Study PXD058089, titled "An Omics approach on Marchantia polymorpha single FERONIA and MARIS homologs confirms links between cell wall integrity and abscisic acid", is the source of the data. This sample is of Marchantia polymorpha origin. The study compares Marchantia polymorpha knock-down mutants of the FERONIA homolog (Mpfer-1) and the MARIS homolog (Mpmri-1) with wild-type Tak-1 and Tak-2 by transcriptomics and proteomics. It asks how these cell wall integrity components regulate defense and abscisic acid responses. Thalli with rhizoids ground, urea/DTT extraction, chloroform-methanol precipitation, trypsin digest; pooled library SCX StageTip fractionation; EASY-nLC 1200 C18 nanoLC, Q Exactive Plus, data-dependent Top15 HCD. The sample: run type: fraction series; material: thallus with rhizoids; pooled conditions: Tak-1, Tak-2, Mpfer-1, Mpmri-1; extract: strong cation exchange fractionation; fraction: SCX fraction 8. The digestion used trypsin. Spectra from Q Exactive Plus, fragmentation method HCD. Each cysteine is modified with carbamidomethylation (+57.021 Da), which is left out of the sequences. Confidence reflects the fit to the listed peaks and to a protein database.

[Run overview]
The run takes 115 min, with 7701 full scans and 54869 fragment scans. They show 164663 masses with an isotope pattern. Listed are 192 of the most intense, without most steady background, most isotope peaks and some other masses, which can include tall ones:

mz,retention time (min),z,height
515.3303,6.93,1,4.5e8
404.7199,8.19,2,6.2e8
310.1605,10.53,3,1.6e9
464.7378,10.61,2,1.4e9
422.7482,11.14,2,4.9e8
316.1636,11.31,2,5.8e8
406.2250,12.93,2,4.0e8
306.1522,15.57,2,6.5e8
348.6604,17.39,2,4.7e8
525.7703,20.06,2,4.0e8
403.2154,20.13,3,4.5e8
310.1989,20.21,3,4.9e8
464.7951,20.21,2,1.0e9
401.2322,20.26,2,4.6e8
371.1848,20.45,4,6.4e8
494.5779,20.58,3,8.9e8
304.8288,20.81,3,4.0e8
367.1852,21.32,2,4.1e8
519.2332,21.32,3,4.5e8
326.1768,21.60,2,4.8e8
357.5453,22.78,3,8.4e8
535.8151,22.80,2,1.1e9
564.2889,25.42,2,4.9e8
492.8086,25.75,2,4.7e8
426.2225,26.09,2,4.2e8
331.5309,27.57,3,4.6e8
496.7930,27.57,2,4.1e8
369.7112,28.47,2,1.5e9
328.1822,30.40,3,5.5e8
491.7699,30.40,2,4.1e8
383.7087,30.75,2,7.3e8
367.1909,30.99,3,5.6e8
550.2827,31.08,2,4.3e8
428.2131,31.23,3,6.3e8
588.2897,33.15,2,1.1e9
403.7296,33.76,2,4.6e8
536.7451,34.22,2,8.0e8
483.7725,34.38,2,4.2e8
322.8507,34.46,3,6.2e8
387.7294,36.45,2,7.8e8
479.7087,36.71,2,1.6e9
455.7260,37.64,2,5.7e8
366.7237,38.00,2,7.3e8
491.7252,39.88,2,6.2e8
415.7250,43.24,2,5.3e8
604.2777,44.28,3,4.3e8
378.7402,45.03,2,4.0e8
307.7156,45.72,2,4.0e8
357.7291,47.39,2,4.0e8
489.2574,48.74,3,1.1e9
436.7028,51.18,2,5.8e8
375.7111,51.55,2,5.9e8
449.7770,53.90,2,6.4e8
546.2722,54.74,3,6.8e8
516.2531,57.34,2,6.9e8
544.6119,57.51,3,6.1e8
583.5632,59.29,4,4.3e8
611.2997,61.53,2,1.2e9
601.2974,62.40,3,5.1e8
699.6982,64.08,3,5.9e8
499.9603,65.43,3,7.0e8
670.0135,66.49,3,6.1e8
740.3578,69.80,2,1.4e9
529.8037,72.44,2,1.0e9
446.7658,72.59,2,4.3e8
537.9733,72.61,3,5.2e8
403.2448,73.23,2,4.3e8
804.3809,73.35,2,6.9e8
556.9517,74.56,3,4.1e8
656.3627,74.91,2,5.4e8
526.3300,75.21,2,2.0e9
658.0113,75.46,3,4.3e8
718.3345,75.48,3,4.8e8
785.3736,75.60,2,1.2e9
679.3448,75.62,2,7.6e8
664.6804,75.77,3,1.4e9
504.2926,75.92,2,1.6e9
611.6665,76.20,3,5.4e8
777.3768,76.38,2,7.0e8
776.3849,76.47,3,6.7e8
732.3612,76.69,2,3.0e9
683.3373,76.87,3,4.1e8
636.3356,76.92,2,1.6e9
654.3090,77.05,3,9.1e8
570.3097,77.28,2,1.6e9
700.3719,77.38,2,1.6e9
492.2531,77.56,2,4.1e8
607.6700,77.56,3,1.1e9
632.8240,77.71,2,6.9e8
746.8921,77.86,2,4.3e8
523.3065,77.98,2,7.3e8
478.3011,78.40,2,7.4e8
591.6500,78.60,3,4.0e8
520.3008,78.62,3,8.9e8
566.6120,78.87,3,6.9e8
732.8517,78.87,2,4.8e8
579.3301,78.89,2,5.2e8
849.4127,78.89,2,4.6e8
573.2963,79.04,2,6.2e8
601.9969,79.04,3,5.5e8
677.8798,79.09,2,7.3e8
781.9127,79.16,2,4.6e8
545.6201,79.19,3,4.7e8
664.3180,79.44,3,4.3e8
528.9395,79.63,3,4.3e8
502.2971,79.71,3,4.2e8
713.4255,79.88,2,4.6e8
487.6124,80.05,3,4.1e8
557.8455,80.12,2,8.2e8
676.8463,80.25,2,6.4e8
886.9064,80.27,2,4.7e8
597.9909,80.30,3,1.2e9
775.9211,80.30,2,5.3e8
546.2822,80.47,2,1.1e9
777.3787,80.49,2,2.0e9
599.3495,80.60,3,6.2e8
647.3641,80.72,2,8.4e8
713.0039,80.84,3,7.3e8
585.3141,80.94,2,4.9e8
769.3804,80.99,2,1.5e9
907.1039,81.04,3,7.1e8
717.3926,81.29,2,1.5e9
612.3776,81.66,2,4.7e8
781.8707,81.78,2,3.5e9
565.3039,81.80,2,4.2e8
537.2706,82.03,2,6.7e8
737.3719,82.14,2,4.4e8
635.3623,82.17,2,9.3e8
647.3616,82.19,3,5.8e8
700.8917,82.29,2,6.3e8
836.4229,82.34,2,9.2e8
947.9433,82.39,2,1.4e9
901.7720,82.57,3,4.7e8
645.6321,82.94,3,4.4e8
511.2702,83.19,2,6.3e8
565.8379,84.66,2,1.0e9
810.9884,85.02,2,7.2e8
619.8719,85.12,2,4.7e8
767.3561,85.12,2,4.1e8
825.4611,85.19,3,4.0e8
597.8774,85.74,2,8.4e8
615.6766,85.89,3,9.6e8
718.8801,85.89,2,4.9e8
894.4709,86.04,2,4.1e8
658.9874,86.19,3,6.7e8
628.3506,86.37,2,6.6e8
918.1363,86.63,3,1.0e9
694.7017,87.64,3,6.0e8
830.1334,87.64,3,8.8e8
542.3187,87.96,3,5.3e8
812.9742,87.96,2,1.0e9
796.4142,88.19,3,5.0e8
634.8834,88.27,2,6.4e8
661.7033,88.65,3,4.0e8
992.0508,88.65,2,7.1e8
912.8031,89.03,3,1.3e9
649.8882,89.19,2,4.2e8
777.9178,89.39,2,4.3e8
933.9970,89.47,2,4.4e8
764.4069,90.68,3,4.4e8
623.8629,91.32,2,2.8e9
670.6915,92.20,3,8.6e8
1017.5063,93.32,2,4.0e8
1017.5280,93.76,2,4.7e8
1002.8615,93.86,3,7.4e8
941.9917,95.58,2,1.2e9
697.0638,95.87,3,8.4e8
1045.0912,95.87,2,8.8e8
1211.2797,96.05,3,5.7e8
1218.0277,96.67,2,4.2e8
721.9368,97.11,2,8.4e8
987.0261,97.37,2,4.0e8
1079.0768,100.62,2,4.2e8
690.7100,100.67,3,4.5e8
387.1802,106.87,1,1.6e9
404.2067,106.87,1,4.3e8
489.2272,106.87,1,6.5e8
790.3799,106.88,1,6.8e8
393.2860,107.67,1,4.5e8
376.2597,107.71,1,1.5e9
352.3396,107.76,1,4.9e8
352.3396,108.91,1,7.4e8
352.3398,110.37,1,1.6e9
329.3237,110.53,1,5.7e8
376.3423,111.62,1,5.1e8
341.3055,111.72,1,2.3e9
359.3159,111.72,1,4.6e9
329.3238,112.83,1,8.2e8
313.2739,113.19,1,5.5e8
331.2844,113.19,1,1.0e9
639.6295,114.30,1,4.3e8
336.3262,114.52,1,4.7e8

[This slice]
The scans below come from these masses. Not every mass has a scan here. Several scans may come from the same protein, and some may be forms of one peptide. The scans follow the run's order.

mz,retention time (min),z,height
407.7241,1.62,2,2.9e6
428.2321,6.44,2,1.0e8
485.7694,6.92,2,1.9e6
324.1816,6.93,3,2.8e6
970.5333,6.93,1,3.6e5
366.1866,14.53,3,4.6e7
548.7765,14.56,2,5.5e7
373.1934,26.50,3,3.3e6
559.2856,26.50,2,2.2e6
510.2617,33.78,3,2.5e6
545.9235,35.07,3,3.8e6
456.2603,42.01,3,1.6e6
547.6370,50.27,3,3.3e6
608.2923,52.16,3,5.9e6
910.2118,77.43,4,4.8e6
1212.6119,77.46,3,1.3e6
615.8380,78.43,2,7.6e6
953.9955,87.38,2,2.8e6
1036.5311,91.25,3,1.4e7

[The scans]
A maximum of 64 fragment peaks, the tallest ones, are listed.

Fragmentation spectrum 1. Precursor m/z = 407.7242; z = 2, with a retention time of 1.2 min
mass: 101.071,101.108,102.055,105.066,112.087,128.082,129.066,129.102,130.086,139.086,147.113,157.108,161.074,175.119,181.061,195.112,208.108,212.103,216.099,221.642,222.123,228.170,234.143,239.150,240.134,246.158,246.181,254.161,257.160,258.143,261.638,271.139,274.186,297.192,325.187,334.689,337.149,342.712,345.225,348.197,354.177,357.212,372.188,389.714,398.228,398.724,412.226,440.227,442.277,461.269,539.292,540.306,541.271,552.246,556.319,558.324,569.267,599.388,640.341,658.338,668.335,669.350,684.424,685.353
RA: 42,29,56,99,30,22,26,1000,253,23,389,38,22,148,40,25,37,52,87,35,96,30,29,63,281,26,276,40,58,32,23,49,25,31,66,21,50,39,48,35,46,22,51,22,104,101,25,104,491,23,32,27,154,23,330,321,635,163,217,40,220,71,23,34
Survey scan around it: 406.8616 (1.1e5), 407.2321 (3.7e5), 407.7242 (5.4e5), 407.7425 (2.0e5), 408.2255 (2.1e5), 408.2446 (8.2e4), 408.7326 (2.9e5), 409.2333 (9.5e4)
Shortlist:
1) RPGEEVK, probability 95%
From: mRNA cap-binding protein (Mp_6g05050, A0AAF6BNP0)
Peak annotations:
m/z 101.108: Imm-K
m/z 102.055: Imm-E
m/z 112.087: Imm-R-NH3
m/z 129.102: y1-H2O
m/z 130.086: y1-NH3
m/z 147.113: y1
m/z 212.103: b4-NH3 2+
m/z 228.170: y2-H2O
m/z 246.181: y2
m/z 254.161: b2
m/z 357.212: y3-H2O
m/z 440.227: b4
m/z 541.271: a5
m/z 552.246: b5-NH3
m/z 569.267: b5
m/z 640.341: a6
m/z 658.338: y6
m/z 668.335: b6

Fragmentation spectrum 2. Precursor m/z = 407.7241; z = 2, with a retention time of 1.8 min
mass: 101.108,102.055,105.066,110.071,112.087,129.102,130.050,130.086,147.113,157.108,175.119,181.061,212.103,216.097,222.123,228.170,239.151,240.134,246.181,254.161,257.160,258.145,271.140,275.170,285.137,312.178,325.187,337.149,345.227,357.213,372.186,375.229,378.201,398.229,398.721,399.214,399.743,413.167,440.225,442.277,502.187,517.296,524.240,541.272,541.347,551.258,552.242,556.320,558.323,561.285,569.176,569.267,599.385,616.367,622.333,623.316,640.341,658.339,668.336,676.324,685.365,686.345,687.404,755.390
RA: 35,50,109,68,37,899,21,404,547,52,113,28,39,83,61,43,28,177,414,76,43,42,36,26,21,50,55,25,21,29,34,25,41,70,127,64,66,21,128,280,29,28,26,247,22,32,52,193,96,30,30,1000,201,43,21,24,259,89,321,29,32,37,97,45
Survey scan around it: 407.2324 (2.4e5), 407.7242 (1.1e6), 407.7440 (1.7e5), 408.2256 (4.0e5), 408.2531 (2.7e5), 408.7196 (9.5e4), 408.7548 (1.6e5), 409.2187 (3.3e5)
The same precursor as scan 1. Recurring here: scan 1's b2, b4, b5, b6, y1, y2 and y6.
Shortlist:
1) RPGEEVK, probability 99%
From: mRNA cap-binding protein (Mp_6g05050, A0AAF6BNP0)
Peak annotations:
m/z 101.108: Imm-K
m/z 102.055: Imm-E
m/z 112.087: Imm-R-NH3
m/z 129.102: y1-H2O
m/z 130.086: y1-NH3
m/z 147.113: y1
m/z 212.103: b4-NH3 2+
m/z 228.170: y2-H2O
m/z 246.181: y2
m/z 254.161: b2
m/z 285.137: b5 2+
m/z 357.213: y3-H2O
m/z 398.721: precursor-H2O 2+
m/z 399.214: precursor-NH3 2+
m/z 413.167: int(PGEE)
m/z 440.225: b4
m/z 541.272: a5
m/z 551.258: b5-H2O
m/z 552.242: b5-NH3
m/z 561.285: y5
m/z 569.267: b5
m/z 640.341: a6
m/z 658.339: y6
m/z 668.336: b6

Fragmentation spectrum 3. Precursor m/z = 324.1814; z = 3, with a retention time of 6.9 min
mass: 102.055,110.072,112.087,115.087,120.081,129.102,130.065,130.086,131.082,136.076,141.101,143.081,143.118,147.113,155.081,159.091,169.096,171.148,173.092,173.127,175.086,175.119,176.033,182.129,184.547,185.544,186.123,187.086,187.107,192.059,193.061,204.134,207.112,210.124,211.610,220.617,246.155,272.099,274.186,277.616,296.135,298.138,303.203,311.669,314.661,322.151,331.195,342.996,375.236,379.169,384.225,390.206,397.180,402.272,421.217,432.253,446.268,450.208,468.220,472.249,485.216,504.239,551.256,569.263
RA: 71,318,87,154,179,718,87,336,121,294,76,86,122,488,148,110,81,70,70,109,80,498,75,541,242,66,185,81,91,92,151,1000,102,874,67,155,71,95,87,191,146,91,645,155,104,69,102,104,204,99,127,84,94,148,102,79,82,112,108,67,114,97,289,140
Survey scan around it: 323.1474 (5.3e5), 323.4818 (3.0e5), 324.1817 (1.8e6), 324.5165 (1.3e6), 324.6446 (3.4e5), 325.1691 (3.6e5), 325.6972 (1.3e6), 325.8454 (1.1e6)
Shortlist:
1) SAHTATVVGK, probability 99%
From: Guanylate kinase 1 (AXG93_4697s1230, A0A176VRJ8)
Peak annotations:
m/z 110.072: Imm-H
m/z 129.102: y1-H2O
m/z 130.086: y1-NH3
m/z 131.082: a2
m/z 147.113: y1
m/z 186.123: y2-H2O
m/z 187.107: y2-NH3
m/z 204.134: y2
m/z 296.135: b3
m/z 303.203: y3
m/z 379.169: b4-H2O
m/z 397.180: b4
m/z 402.272: y4
m/z 450.208: b5-H2O
m/z 468.220: b5
m/z 551.256: b6-H2O
m/z 569.263: b6

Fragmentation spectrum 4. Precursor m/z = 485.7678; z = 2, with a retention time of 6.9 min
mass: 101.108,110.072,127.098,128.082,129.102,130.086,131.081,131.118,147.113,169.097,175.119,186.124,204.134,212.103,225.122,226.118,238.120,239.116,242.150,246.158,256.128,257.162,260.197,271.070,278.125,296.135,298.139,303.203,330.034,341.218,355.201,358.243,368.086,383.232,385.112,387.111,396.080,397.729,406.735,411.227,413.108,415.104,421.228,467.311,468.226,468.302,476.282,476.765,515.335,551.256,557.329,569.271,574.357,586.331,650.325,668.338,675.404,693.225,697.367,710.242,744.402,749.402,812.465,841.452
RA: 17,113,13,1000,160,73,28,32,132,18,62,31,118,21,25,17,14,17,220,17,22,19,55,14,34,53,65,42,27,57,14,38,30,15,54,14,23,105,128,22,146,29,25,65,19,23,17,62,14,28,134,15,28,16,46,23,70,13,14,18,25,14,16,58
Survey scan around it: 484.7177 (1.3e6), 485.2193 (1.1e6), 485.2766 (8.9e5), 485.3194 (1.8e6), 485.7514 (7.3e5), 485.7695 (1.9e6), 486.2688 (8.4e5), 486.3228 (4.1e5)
The same neutral mass as scan 3, at another charge and at about the same time. The peaks in common include that scan's b3, b6, y1, y2 and y3.
Shortlist:
1) SAHTATVVGK, probability 99%
From: Guanylate kinase 1 (AXG93_4697s1230, A0A176VRJ8)
Peak annotations:
m/z 101.108: Imm-K
m/z 110.072: Imm-H
m/z 129.102: y1-H2O
m/z 130.086: y1-NH3
m/z 131.081: a2
m/z 147.113: y1
m/z 186.124: y2-H2O
m/z 204.134: y2
m/z 278.125: b3-H2O
m/z 296.135: b3
m/z 303.203: y3
m/z 397.729: y8-H2O 2+
m/z 406.735: y8 2+
m/z 476.765: precursor-H2O 2+
m/z 551.256: b6-H2O
m/z 557.329: y6-NH3
m/z 569.271: b6
m/z 574.357: y6
m/z 650.325: b7-H2O
m/z 668.338: b7
m/z 675.404: y7
m/z 812.465: y8

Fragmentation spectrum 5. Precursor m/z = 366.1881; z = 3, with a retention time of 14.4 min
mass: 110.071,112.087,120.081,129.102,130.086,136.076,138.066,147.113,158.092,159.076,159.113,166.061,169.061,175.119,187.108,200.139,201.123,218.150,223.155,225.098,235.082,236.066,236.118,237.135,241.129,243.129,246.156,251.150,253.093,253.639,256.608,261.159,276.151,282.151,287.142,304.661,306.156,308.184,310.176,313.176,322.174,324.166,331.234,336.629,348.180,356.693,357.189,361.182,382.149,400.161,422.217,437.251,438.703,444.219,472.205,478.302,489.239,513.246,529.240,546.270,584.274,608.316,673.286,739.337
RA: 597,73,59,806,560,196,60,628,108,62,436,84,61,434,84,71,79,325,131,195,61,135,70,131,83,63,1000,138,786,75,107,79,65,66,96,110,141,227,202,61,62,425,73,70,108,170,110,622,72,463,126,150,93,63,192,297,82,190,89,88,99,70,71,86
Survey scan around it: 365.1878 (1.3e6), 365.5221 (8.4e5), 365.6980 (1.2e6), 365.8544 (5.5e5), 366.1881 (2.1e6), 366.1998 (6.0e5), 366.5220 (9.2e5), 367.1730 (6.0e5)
Shortlist:
1) SVHINGQDAR, probability 99%
From: ABC transporter domain-containing protein (Mp_3g20590, A0AAF6B2Z2)
Peak annotations:
m/z 110.071: Imm-H
m/z 112.087: Imm-R-NH3
m/z 158.092: y1-NH3
m/z 159.113: a2
m/z 175.119: y1
m/z 187.108: b2
m/z 236.118: y4-H2O 2+
m/z 246.156: y2
m/z 276.151: b5 2+
m/z 304.661: b6 2+
m/z 306.156: b3-H2O
m/z 324.166: b3
m/z 361.182: y3
m/z 422.217: int(HING)
m/z 437.251: b4
m/z 489.239: y4
m/z 529.240: y5-NH3
m/z 608.316: b6

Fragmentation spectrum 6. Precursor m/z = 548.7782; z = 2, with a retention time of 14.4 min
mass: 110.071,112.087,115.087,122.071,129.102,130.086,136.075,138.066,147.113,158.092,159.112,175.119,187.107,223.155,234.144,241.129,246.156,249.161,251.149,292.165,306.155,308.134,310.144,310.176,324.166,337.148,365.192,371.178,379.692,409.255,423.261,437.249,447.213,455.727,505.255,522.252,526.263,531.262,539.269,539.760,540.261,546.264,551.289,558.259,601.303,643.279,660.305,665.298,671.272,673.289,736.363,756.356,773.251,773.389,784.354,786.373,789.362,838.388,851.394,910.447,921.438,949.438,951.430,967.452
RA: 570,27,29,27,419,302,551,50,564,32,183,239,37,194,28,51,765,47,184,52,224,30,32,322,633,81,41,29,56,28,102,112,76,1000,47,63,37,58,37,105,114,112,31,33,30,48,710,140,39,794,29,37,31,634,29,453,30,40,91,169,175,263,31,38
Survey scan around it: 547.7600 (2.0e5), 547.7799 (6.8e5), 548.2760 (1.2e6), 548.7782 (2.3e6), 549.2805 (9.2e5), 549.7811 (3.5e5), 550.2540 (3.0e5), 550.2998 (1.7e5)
Same neutral mass as scan 5, in a different charge state and at about the same time. Shared peaks include that scan's b2, b3, b4, y1 and y2.
Shortlist:
1) SVHINGQDAR, probability 99%
From: ABC transporter domain-containing protein (Mp_3g20590, A0AAF6B2Z2)
Peak annotations:
m/z 110.071: Imm-H
m/z 112.087: Imm-R-NH3
m/z 158.092: y1-NH3
m/z 159.112: a2
m/z 175.119: y1
m/z 187.107: b2
m/z 223.155: int(HI-CO)
m/z 246.156: y2
m/z 251.149: int(HI)
m/z 306.155: b3-H2O
m/z 324.166: b3
m/z 365.192: int(HIN)
m/z 409.255: a4
m/z 437.249: b4
m/z 447.213: y8-NH3 2+
m/z 455.727: y8 2+
m/z 540.261: precursor-NH3 2+
m/z 546.264: y5
m/z 551.289: b5
m/z 643.279: y6-NH3
m/z 660.305: y6
m/z 756.356: y7-NH3
m/z 773.389: y7
m/z 851.394: b8
m/z 910.447: y8

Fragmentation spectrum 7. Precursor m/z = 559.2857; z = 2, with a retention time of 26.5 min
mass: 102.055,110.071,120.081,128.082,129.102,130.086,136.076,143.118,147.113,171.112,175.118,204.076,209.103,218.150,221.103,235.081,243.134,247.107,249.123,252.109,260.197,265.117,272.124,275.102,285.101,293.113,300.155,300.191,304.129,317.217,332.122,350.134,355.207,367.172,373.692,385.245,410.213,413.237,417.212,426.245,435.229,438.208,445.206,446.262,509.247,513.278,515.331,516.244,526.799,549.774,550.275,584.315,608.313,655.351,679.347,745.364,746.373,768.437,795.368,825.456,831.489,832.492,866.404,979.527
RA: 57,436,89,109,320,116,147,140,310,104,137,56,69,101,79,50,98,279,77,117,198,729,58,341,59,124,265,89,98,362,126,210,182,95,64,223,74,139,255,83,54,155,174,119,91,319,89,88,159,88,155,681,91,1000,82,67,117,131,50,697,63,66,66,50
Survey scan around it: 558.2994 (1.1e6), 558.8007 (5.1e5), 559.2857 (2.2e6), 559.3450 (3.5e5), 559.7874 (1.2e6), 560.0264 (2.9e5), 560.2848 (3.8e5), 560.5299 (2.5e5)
Shortlist:
1) EYGLAASAHAK, probability 99%
From: Dolichyl-diphosphooligosaccharide--protein glycosyltransferase subunit 3B (AXG93_2899s1090, A0A176VAZ9)
Peak annotations:
m/z 102.055: a1
m/z 110.071: Imm-H
m/z 129.102: y1-H2O
m/z 130.086: y1-NH3
m/z 136.076: Imm-Y
m/z 143.118: int(GL-CO)
m/z 147.113: y1
m/z 171.112: int(GL)
m/z 209.103: int(AH)
m/z 218.150: y2
m/z 265.117: a2
m/z 275.102: b2-H2O
m/z 293.113: b2
m/z 332.122: b3-H2O
m/z 350.134: b3
m/z 355.207: y3
m/z 367.172: int(ASAH)
m/z 413.237: y9 2+
m/z 426.245: y4
m/z 445.206: b4-H2O
m/z 513.278: y5
m/z 516.244: b5-H2O
m/z 550.275: precursor-H2O 2+
m/z 584.315: y6
m/z 655.351: y7
m/z 768.437: y8
m/z 825.456: y9

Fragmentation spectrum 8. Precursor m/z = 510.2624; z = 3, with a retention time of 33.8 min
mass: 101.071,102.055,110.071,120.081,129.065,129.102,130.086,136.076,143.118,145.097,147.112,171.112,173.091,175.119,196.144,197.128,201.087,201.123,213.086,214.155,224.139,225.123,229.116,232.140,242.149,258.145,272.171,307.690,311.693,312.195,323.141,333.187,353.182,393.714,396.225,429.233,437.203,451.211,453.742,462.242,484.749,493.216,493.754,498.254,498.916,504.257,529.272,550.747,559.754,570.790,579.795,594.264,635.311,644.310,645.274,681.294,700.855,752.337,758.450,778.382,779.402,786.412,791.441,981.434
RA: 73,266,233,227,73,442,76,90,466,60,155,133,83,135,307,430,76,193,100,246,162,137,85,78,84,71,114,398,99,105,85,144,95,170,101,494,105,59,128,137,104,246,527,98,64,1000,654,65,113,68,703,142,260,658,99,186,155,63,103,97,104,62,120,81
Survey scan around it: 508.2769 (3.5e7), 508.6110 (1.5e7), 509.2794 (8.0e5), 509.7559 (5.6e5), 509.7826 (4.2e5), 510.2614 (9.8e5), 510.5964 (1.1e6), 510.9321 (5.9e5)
Shortlist:
1) QLETAEAGDVSRPR, probability 99%
From: ABC transporter domain-containing protein (Mp_3g20590, A0AAF6B2Z2)
Peak annotations:
m/z 101.071: a1
m/z 102.055: Imm-E
m/z 129.065: int(AG)
m/z 145.097: int(TA-CO)
m/z 173.091: int(TA)
m/z 175.119: y1
m/z 201.087: int(AE)
m/z 214.155: a2
m/z 224.139: b2-H2O
m/z 225.123: b2-NH3
m/z 242.149: b2
m/z 272.171: y2
m/z 307.690: y5 2+
m/z 353.182: b3-H2O
m/z 393.714: y7 2+
m/z 429.233: y8 2+
m/z 484.749: y9-H2O 2+
m/z 493.754: y9 2+
m/z 504.257: precursor-H2O 3+
m/z 529.272: y10 2+
m/z 570.790: y11-H2O 2+
m/z 579.795: y11 2+
m/z 635.311: y12-H2O 2+
m/z 700.855: y13 2+
m/z 786.412: y7
Likely also present: GIEIHGTAASTCTGR/3 at m/z 510.92, with b2 171.112, y2 232.140, y3 333.187, y4 493.216, y5 594.264, y6 681.294, y7 752.337, b8 779.402, y10 981.434

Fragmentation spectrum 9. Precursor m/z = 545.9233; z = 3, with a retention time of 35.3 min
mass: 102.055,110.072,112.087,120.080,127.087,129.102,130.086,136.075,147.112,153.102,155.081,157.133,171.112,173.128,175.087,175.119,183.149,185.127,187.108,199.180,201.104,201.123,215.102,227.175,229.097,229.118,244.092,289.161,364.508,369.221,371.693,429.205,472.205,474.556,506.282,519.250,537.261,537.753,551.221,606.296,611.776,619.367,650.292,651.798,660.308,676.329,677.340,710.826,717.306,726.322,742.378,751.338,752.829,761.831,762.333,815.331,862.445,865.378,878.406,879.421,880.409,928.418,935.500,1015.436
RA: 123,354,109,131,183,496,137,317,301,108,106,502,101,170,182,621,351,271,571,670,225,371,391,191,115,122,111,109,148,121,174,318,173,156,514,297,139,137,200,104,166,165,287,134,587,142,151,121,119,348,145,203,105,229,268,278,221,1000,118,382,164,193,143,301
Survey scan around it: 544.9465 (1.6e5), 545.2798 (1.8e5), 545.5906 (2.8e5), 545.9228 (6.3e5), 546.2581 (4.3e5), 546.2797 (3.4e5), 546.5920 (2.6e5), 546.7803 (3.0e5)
Shortlist:
1) LAANNHSITYTCDR, probability 99%
From: Uncharacterized protein (AXG93_2632s1000, A0A176VV19)
Peak annotations:
m/z 110.072: Imm-H
m/z 112.087: Imm-R-NH3
m/z 136.075: Imm-Y
m/z 157.133: a2
m/z 175.119: y1
m/z 185.127: b2
m/z 551.221: y4
m/z 717.306: y12-H2O 2+
m/z 726.322: y12 2+
m/z 752.829: y13-H2O 2+
m/z 761.831: y13 2+
m/z 762.333: y13 2+ isotope
m/z 815.331: y6
m/z 928.418: y7
m/z 1015.436: y8

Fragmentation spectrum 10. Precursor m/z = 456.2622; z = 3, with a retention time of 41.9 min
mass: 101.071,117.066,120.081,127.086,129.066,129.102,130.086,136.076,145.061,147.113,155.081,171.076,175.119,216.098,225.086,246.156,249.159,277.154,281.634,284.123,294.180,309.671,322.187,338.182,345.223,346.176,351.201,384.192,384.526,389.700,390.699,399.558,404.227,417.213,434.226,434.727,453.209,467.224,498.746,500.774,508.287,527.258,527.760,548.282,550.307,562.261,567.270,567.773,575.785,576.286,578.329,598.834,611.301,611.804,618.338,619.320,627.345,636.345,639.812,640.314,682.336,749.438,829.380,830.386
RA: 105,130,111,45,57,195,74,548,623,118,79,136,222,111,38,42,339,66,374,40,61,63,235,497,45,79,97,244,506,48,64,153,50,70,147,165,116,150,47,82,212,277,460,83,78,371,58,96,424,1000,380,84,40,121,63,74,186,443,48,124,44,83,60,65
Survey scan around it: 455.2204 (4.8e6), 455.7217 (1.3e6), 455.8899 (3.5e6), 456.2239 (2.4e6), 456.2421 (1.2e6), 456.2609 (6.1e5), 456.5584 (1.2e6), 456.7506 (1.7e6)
Shortlist:
1) IGPVERPPSVSTK, probability 90%
From: Dolichyl-diphosphooligosaccharide--protein glycosyltransferase subunit 3B (AXG93_2899s1090, A0A176VAZ9)
Peak annotations:
m/z 129.102: y1-H2O
m/z 130.086: y1-NH3
m/z 147.113: y1
m/z 399.558: y11 3+
m/z 500.774: y9 2+
m/z 550.307: y10 2+
m/z 598.834: y11 2+
m/z 627.345: y12 2+

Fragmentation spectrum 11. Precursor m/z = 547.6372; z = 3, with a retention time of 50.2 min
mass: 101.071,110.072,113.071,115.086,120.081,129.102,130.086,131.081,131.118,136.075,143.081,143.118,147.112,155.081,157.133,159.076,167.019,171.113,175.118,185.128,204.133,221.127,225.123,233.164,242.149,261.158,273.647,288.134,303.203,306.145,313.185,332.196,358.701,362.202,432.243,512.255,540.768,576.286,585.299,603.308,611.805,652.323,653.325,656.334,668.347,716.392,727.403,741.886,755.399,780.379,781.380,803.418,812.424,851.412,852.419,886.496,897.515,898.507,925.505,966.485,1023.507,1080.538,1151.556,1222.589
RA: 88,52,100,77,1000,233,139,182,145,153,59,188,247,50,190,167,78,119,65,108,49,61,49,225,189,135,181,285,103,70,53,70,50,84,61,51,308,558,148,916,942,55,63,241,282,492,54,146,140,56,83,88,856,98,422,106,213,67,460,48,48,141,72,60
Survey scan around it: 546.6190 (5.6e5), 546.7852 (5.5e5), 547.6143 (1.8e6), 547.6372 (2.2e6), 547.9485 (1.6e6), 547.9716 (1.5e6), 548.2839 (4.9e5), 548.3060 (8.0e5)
Shortlist:
1) IREGEAVGIIGPSGTGK, probability 99%
From: ABC transporter domain-containing protein (Mp_3g20590, A0AAF6B2Z2)
Peak annotations:
m/z 129.102: y1-H2O
m/z 130.086: y1-NH3
m/z 147.112: y1
m/z 204.133: y2
m/z 225.123: y5 2+
m/z 273.647: y6 2+
m/z 358.701: y8 2+
m/z 362.202: y4
m/z 585.299: b5
m/z 603.308: y7
m/z 656.334: b6
m/z 716.392: y8
m/z 727.403: a7
m/z 755.399: b7
m/z 812.424: b8
m/z 886.496: y10
m/z 897.515: a9
m/z 925.505: b9
Likely also present: GTFLAAGGYNKEEGVK/3 at m/z 547.61, with b2 159.076, y3 303.203, b3 306.145, y4 432.243, y7 803.418, y8 966.485, y9 1023.507, b11 1080.538

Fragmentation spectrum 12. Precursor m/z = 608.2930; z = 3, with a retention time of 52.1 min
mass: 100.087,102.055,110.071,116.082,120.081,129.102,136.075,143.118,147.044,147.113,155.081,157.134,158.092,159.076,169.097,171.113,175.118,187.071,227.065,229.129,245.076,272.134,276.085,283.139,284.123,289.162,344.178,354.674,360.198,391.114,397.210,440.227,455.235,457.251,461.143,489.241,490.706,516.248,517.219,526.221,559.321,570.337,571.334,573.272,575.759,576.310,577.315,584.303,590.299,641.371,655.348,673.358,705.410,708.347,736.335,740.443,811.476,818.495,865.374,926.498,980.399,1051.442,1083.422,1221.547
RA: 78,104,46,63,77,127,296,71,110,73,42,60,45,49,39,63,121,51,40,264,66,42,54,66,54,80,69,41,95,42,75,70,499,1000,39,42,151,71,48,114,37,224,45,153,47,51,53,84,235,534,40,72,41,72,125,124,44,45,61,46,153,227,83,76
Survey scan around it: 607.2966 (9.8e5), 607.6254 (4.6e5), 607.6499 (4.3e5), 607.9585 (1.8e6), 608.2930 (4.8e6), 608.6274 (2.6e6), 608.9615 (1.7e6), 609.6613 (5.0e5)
Shortlist: no confident match

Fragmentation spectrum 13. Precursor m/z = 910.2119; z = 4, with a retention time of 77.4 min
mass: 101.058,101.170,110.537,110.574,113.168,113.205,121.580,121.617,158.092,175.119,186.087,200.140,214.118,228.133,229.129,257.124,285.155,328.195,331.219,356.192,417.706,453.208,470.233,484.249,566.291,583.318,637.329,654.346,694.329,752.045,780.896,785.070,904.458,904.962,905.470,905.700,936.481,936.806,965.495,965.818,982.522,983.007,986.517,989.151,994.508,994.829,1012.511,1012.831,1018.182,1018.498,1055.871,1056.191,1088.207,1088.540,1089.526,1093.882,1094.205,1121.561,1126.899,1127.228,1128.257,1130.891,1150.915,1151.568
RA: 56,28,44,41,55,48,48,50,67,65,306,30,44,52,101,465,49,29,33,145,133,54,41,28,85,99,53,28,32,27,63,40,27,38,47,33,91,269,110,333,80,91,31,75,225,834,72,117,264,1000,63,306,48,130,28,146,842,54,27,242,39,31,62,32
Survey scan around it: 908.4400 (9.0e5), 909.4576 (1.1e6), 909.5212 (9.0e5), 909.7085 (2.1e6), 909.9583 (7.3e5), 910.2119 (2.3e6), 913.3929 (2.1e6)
Shortlist:
1) NAAVNLASSGNNAVVSSDRPPLLPLNNDASSEERR isolated at M+3, probability 85%
From: mRNA cap-binding protein (Mp_6g05050, A0AAF6BNP0)
Peak annotations:
m/z 158.092: a2
m/z 175.119: y1
m/z 186.087: b2
m/z 229.129: a3
m/z 257.124: b3
m/z 285.155: int(AVN)
m/z 328.195: a4
m/z 331.219: y2
m/z 356.192: b4
m/z 417.706: y7 2+
m/z 453.208: b5-NH3
m/z 470.233: b5
m/z 566.291: b6-NH3
m/z 583.318: b6
m/z 637.329: b7-NH3
m/z 654.346: b7
m/z 694.329: y12 2+
m/z 904.458: y16 2+
m/z 904.962: precursor-H2O 4+
m/z 936.481: y26 3+
m/z 965.495: y27 3+
m/z 982.522: y17 2+
m/z 994.508: y28 3+
m/z 1018.182: y29 3+
m/z 1055.871: y30 3+
m/z 1093.882: y31 3+
m/z 1126.899: y32 3+
m/z 1127.228: y32 3+ isotope

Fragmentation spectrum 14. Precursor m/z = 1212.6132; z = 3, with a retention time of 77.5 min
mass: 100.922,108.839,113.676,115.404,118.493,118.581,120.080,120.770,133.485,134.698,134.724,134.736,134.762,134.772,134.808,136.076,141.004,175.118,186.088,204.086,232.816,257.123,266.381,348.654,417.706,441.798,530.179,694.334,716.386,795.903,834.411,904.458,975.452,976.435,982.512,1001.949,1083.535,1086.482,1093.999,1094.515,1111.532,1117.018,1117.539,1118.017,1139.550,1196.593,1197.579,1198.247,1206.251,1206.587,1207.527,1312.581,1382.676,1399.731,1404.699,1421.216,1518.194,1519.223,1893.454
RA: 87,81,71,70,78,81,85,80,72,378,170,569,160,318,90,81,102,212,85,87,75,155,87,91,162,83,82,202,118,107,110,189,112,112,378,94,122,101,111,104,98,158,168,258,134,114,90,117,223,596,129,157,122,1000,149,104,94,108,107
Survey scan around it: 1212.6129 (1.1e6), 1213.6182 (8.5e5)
Shortlist:
1) NAAVNLASSGNNAVVSSDRPPLLPLNNDASSEERR isolated at M+1, probability 80%
From: mRNA cap-binding protein (Mp_6g05050, A0AAF6BNP0), if the peptide is right
Peak annotations:
m/z 175.118: y1
m/z 186.088: b2
m/z 257.123: b3
m/z 417.706: y7 2+
m/z 694.334: y12 2+
m/z 834.411: y7
m/z 904.458: y16 2+
m/z 982.512: y17 2+
m/z 1083.535: y19 2+
m/z 1206.251: precursor-H2O 3+
m/z 1206.587: precursor-NH3 3+
m/z 1382.676: b15

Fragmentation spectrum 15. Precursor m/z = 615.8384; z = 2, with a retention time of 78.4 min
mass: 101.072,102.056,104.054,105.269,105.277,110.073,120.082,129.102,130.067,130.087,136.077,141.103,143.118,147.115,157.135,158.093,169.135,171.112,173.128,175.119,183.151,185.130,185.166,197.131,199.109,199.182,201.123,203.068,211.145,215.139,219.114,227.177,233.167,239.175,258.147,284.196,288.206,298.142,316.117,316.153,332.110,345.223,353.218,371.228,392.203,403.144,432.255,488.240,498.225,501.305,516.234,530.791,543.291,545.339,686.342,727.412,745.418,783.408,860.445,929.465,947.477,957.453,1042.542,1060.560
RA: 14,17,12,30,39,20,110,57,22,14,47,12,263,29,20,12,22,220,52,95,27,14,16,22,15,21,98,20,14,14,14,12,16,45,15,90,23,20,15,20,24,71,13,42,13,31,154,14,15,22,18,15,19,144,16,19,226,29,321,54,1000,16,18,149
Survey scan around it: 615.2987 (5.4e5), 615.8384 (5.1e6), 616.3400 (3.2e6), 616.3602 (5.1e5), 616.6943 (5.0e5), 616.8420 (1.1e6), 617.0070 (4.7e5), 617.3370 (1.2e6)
Shortlist:
1) GLISDEALSGLR, probability 99%
From: ABC transporter domain-containing protein (Mp_3g20590, A0AAF6B2Z2)
Peak annotations:
m/z 102.056: Imm-E
m/z 143.118: a2
m/z 158.093: y1-NH3
m/z 171.112: b2
m/z 173.128: int(IS-CO)
m/z 175.119: y1
m/z 185.130: int(AL)
m/z 201.123: int(IS)
m/z 203.068: int(SD)
m/z 227.177: int(LI)
m/z 284.196: b3
m/z 288.206: y2
m/z 332.110: int(SDE)
m/z 345.223: y3
m/z 353.218: b4-H2O
m/z 371.228: b4
m/z 403.144: int(SDEA)
m/z 432.255: y4
m/z 545.339: y5
m/z 727.412: y7-H2O
m/z 745.418: y7
m/z 860.445: y8
m/z 929.465: y9-H2O
m/z 947.477: y9
m/z 1042.542: y10-H2O
m/z 1060.560: y10

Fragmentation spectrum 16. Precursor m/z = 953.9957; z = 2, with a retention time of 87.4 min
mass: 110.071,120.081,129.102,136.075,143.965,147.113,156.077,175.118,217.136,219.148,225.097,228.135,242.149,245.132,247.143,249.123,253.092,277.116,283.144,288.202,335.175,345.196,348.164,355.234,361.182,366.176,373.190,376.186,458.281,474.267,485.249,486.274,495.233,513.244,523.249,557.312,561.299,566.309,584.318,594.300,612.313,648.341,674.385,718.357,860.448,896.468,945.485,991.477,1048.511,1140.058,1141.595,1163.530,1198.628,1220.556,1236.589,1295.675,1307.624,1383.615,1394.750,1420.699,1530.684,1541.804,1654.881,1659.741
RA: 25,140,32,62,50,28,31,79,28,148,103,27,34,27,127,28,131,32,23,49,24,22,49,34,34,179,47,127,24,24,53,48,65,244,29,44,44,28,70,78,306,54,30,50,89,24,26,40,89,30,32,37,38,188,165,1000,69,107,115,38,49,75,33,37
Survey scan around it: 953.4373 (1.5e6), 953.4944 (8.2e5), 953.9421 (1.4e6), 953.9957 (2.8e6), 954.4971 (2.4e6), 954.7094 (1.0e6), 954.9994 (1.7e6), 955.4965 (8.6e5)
Shortlist:
1) IMAGLLAPDQGEVYIMGK isolated at M+1, probability 99%
From: ABC transporter domain-containing protein (Mp_3g20590, A0AAF6B2Z2)
Peak annotations:
m/z 129.102: y1-H2O
m/z 136.075: Imm-Y
m/z 147.113: y1
m/z 217.136: a2
m/z 242.149: int(AGL)
m/z 245.132: b2
m/z 335.175: y3
m/z 345.196: a4
m/z 355.234: int(AGLL)
m/z 373.190: b4
m/z 458.281: a5
m/z 486.274: b5
m/z 594.300: y5-NH3
m/z 896.468: y8
m/z 1236.589: y11
m/z 1295.675: b13
m/z 1307.624: y12
m/z 1420.699: y13

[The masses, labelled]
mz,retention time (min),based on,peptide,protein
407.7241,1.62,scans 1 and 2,RPGEEVK,mRNA cap-binding protein (A0AAF6BNP0)
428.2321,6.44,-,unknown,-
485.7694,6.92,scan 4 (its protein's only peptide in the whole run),SAHTATVVGK,Guanylate kinase 1 (A0A176VRJ8) (rests on one peptide)
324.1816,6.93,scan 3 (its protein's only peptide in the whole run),SAHTATVVGK,Guanylate kinase 1 (A0A176VRJ8) (rests on one peptide)
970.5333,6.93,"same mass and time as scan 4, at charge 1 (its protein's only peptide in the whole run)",SAHTATVVGK,Guanylate kinase 1 (A0A176VRJ8) (rests on one peptide)
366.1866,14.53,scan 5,SVHINGQDAR,ABC transporter domain-containing protein (A0AAF6B2Z2)
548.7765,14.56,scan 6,SVHINGQDAR,ABC transporter domain-containing protein (A0AAF6B2Z2)
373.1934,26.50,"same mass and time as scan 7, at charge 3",EYGLAASAHAK,Dolichyl-diphosphooligosaccharide--protein glycosyltransferase subunit 3B (A0A176VAZ9)
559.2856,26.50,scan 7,EYGLAASAHAK,Dolichyl-diphosphooligosaccharide--protein glycosyltransferase subunit 3B (A0A176VAZ9)
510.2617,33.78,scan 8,QLETAEAGDVSRPR,ABC transporter domain-containing protein (A0AAF6B2Z2)
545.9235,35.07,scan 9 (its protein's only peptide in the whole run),LAANNHSITYTCDR,Uncharacterized protein (A0A176VV19) (rests on one peptide)
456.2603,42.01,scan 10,IGPVERPPSVSTK,Dolichyl-diphosphooligosaccharide--protein glycosyltransferase subunit 3B (A0A176VAZ9)
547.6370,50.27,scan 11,IREGEAVGIIGPSGTGK,ABC transporter domain-containing protein (A0AAF6B2Z2)
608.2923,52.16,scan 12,unknown,-
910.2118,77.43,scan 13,NAAVNLASSGNNAVVSSDRPPLLPLNNDASSEERR isolated at M+3,mRNA cap-binding protein (A0AAF6BNP0)
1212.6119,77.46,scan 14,NAAVNLASSGNNAVVSSDRPPLLPLNNDASSEERR isolated at M+1 (uncertain),"mRNA cap-binding protein (A0AAF6BNP0), if the peptide is right"
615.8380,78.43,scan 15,GLISDEALSGLR,ABC transporter domain-containing protein (A0AAF6B2Z2)
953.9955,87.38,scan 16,IMAGLLAPDQGEVYIMGK isolated at M+1,ABC transporter domain-containing protein (A0AAF6B2Z2)
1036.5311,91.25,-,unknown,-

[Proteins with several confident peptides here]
- Scans 1, 2 and 13: 2 peptides of mRNA cap-binding protein (Mp_6g05050, A0AAF6BNP0). These scans cover residues 10-51 of its 259 residues. Scan 14 may belong here too.
- Scans 5, 6, 8, 11, 15 and 16: 5 peptides of ABC transporter domain-containing protein (Mp_3g20590, A0AAF6B2Z2). These scans cover residues 89-102, 136-152, 158-175, 179-190 and 300-309 of its 374 residues.
- Scans 7 and 10: 2 peptides of Dolichyl-diphosphooligosaccharide--protein glycosyltransferase subunit 3B (AXG93_2899s1090, A0A176VAZ9). These scans cover residues 91-101 and 175-187 of its 436 residues.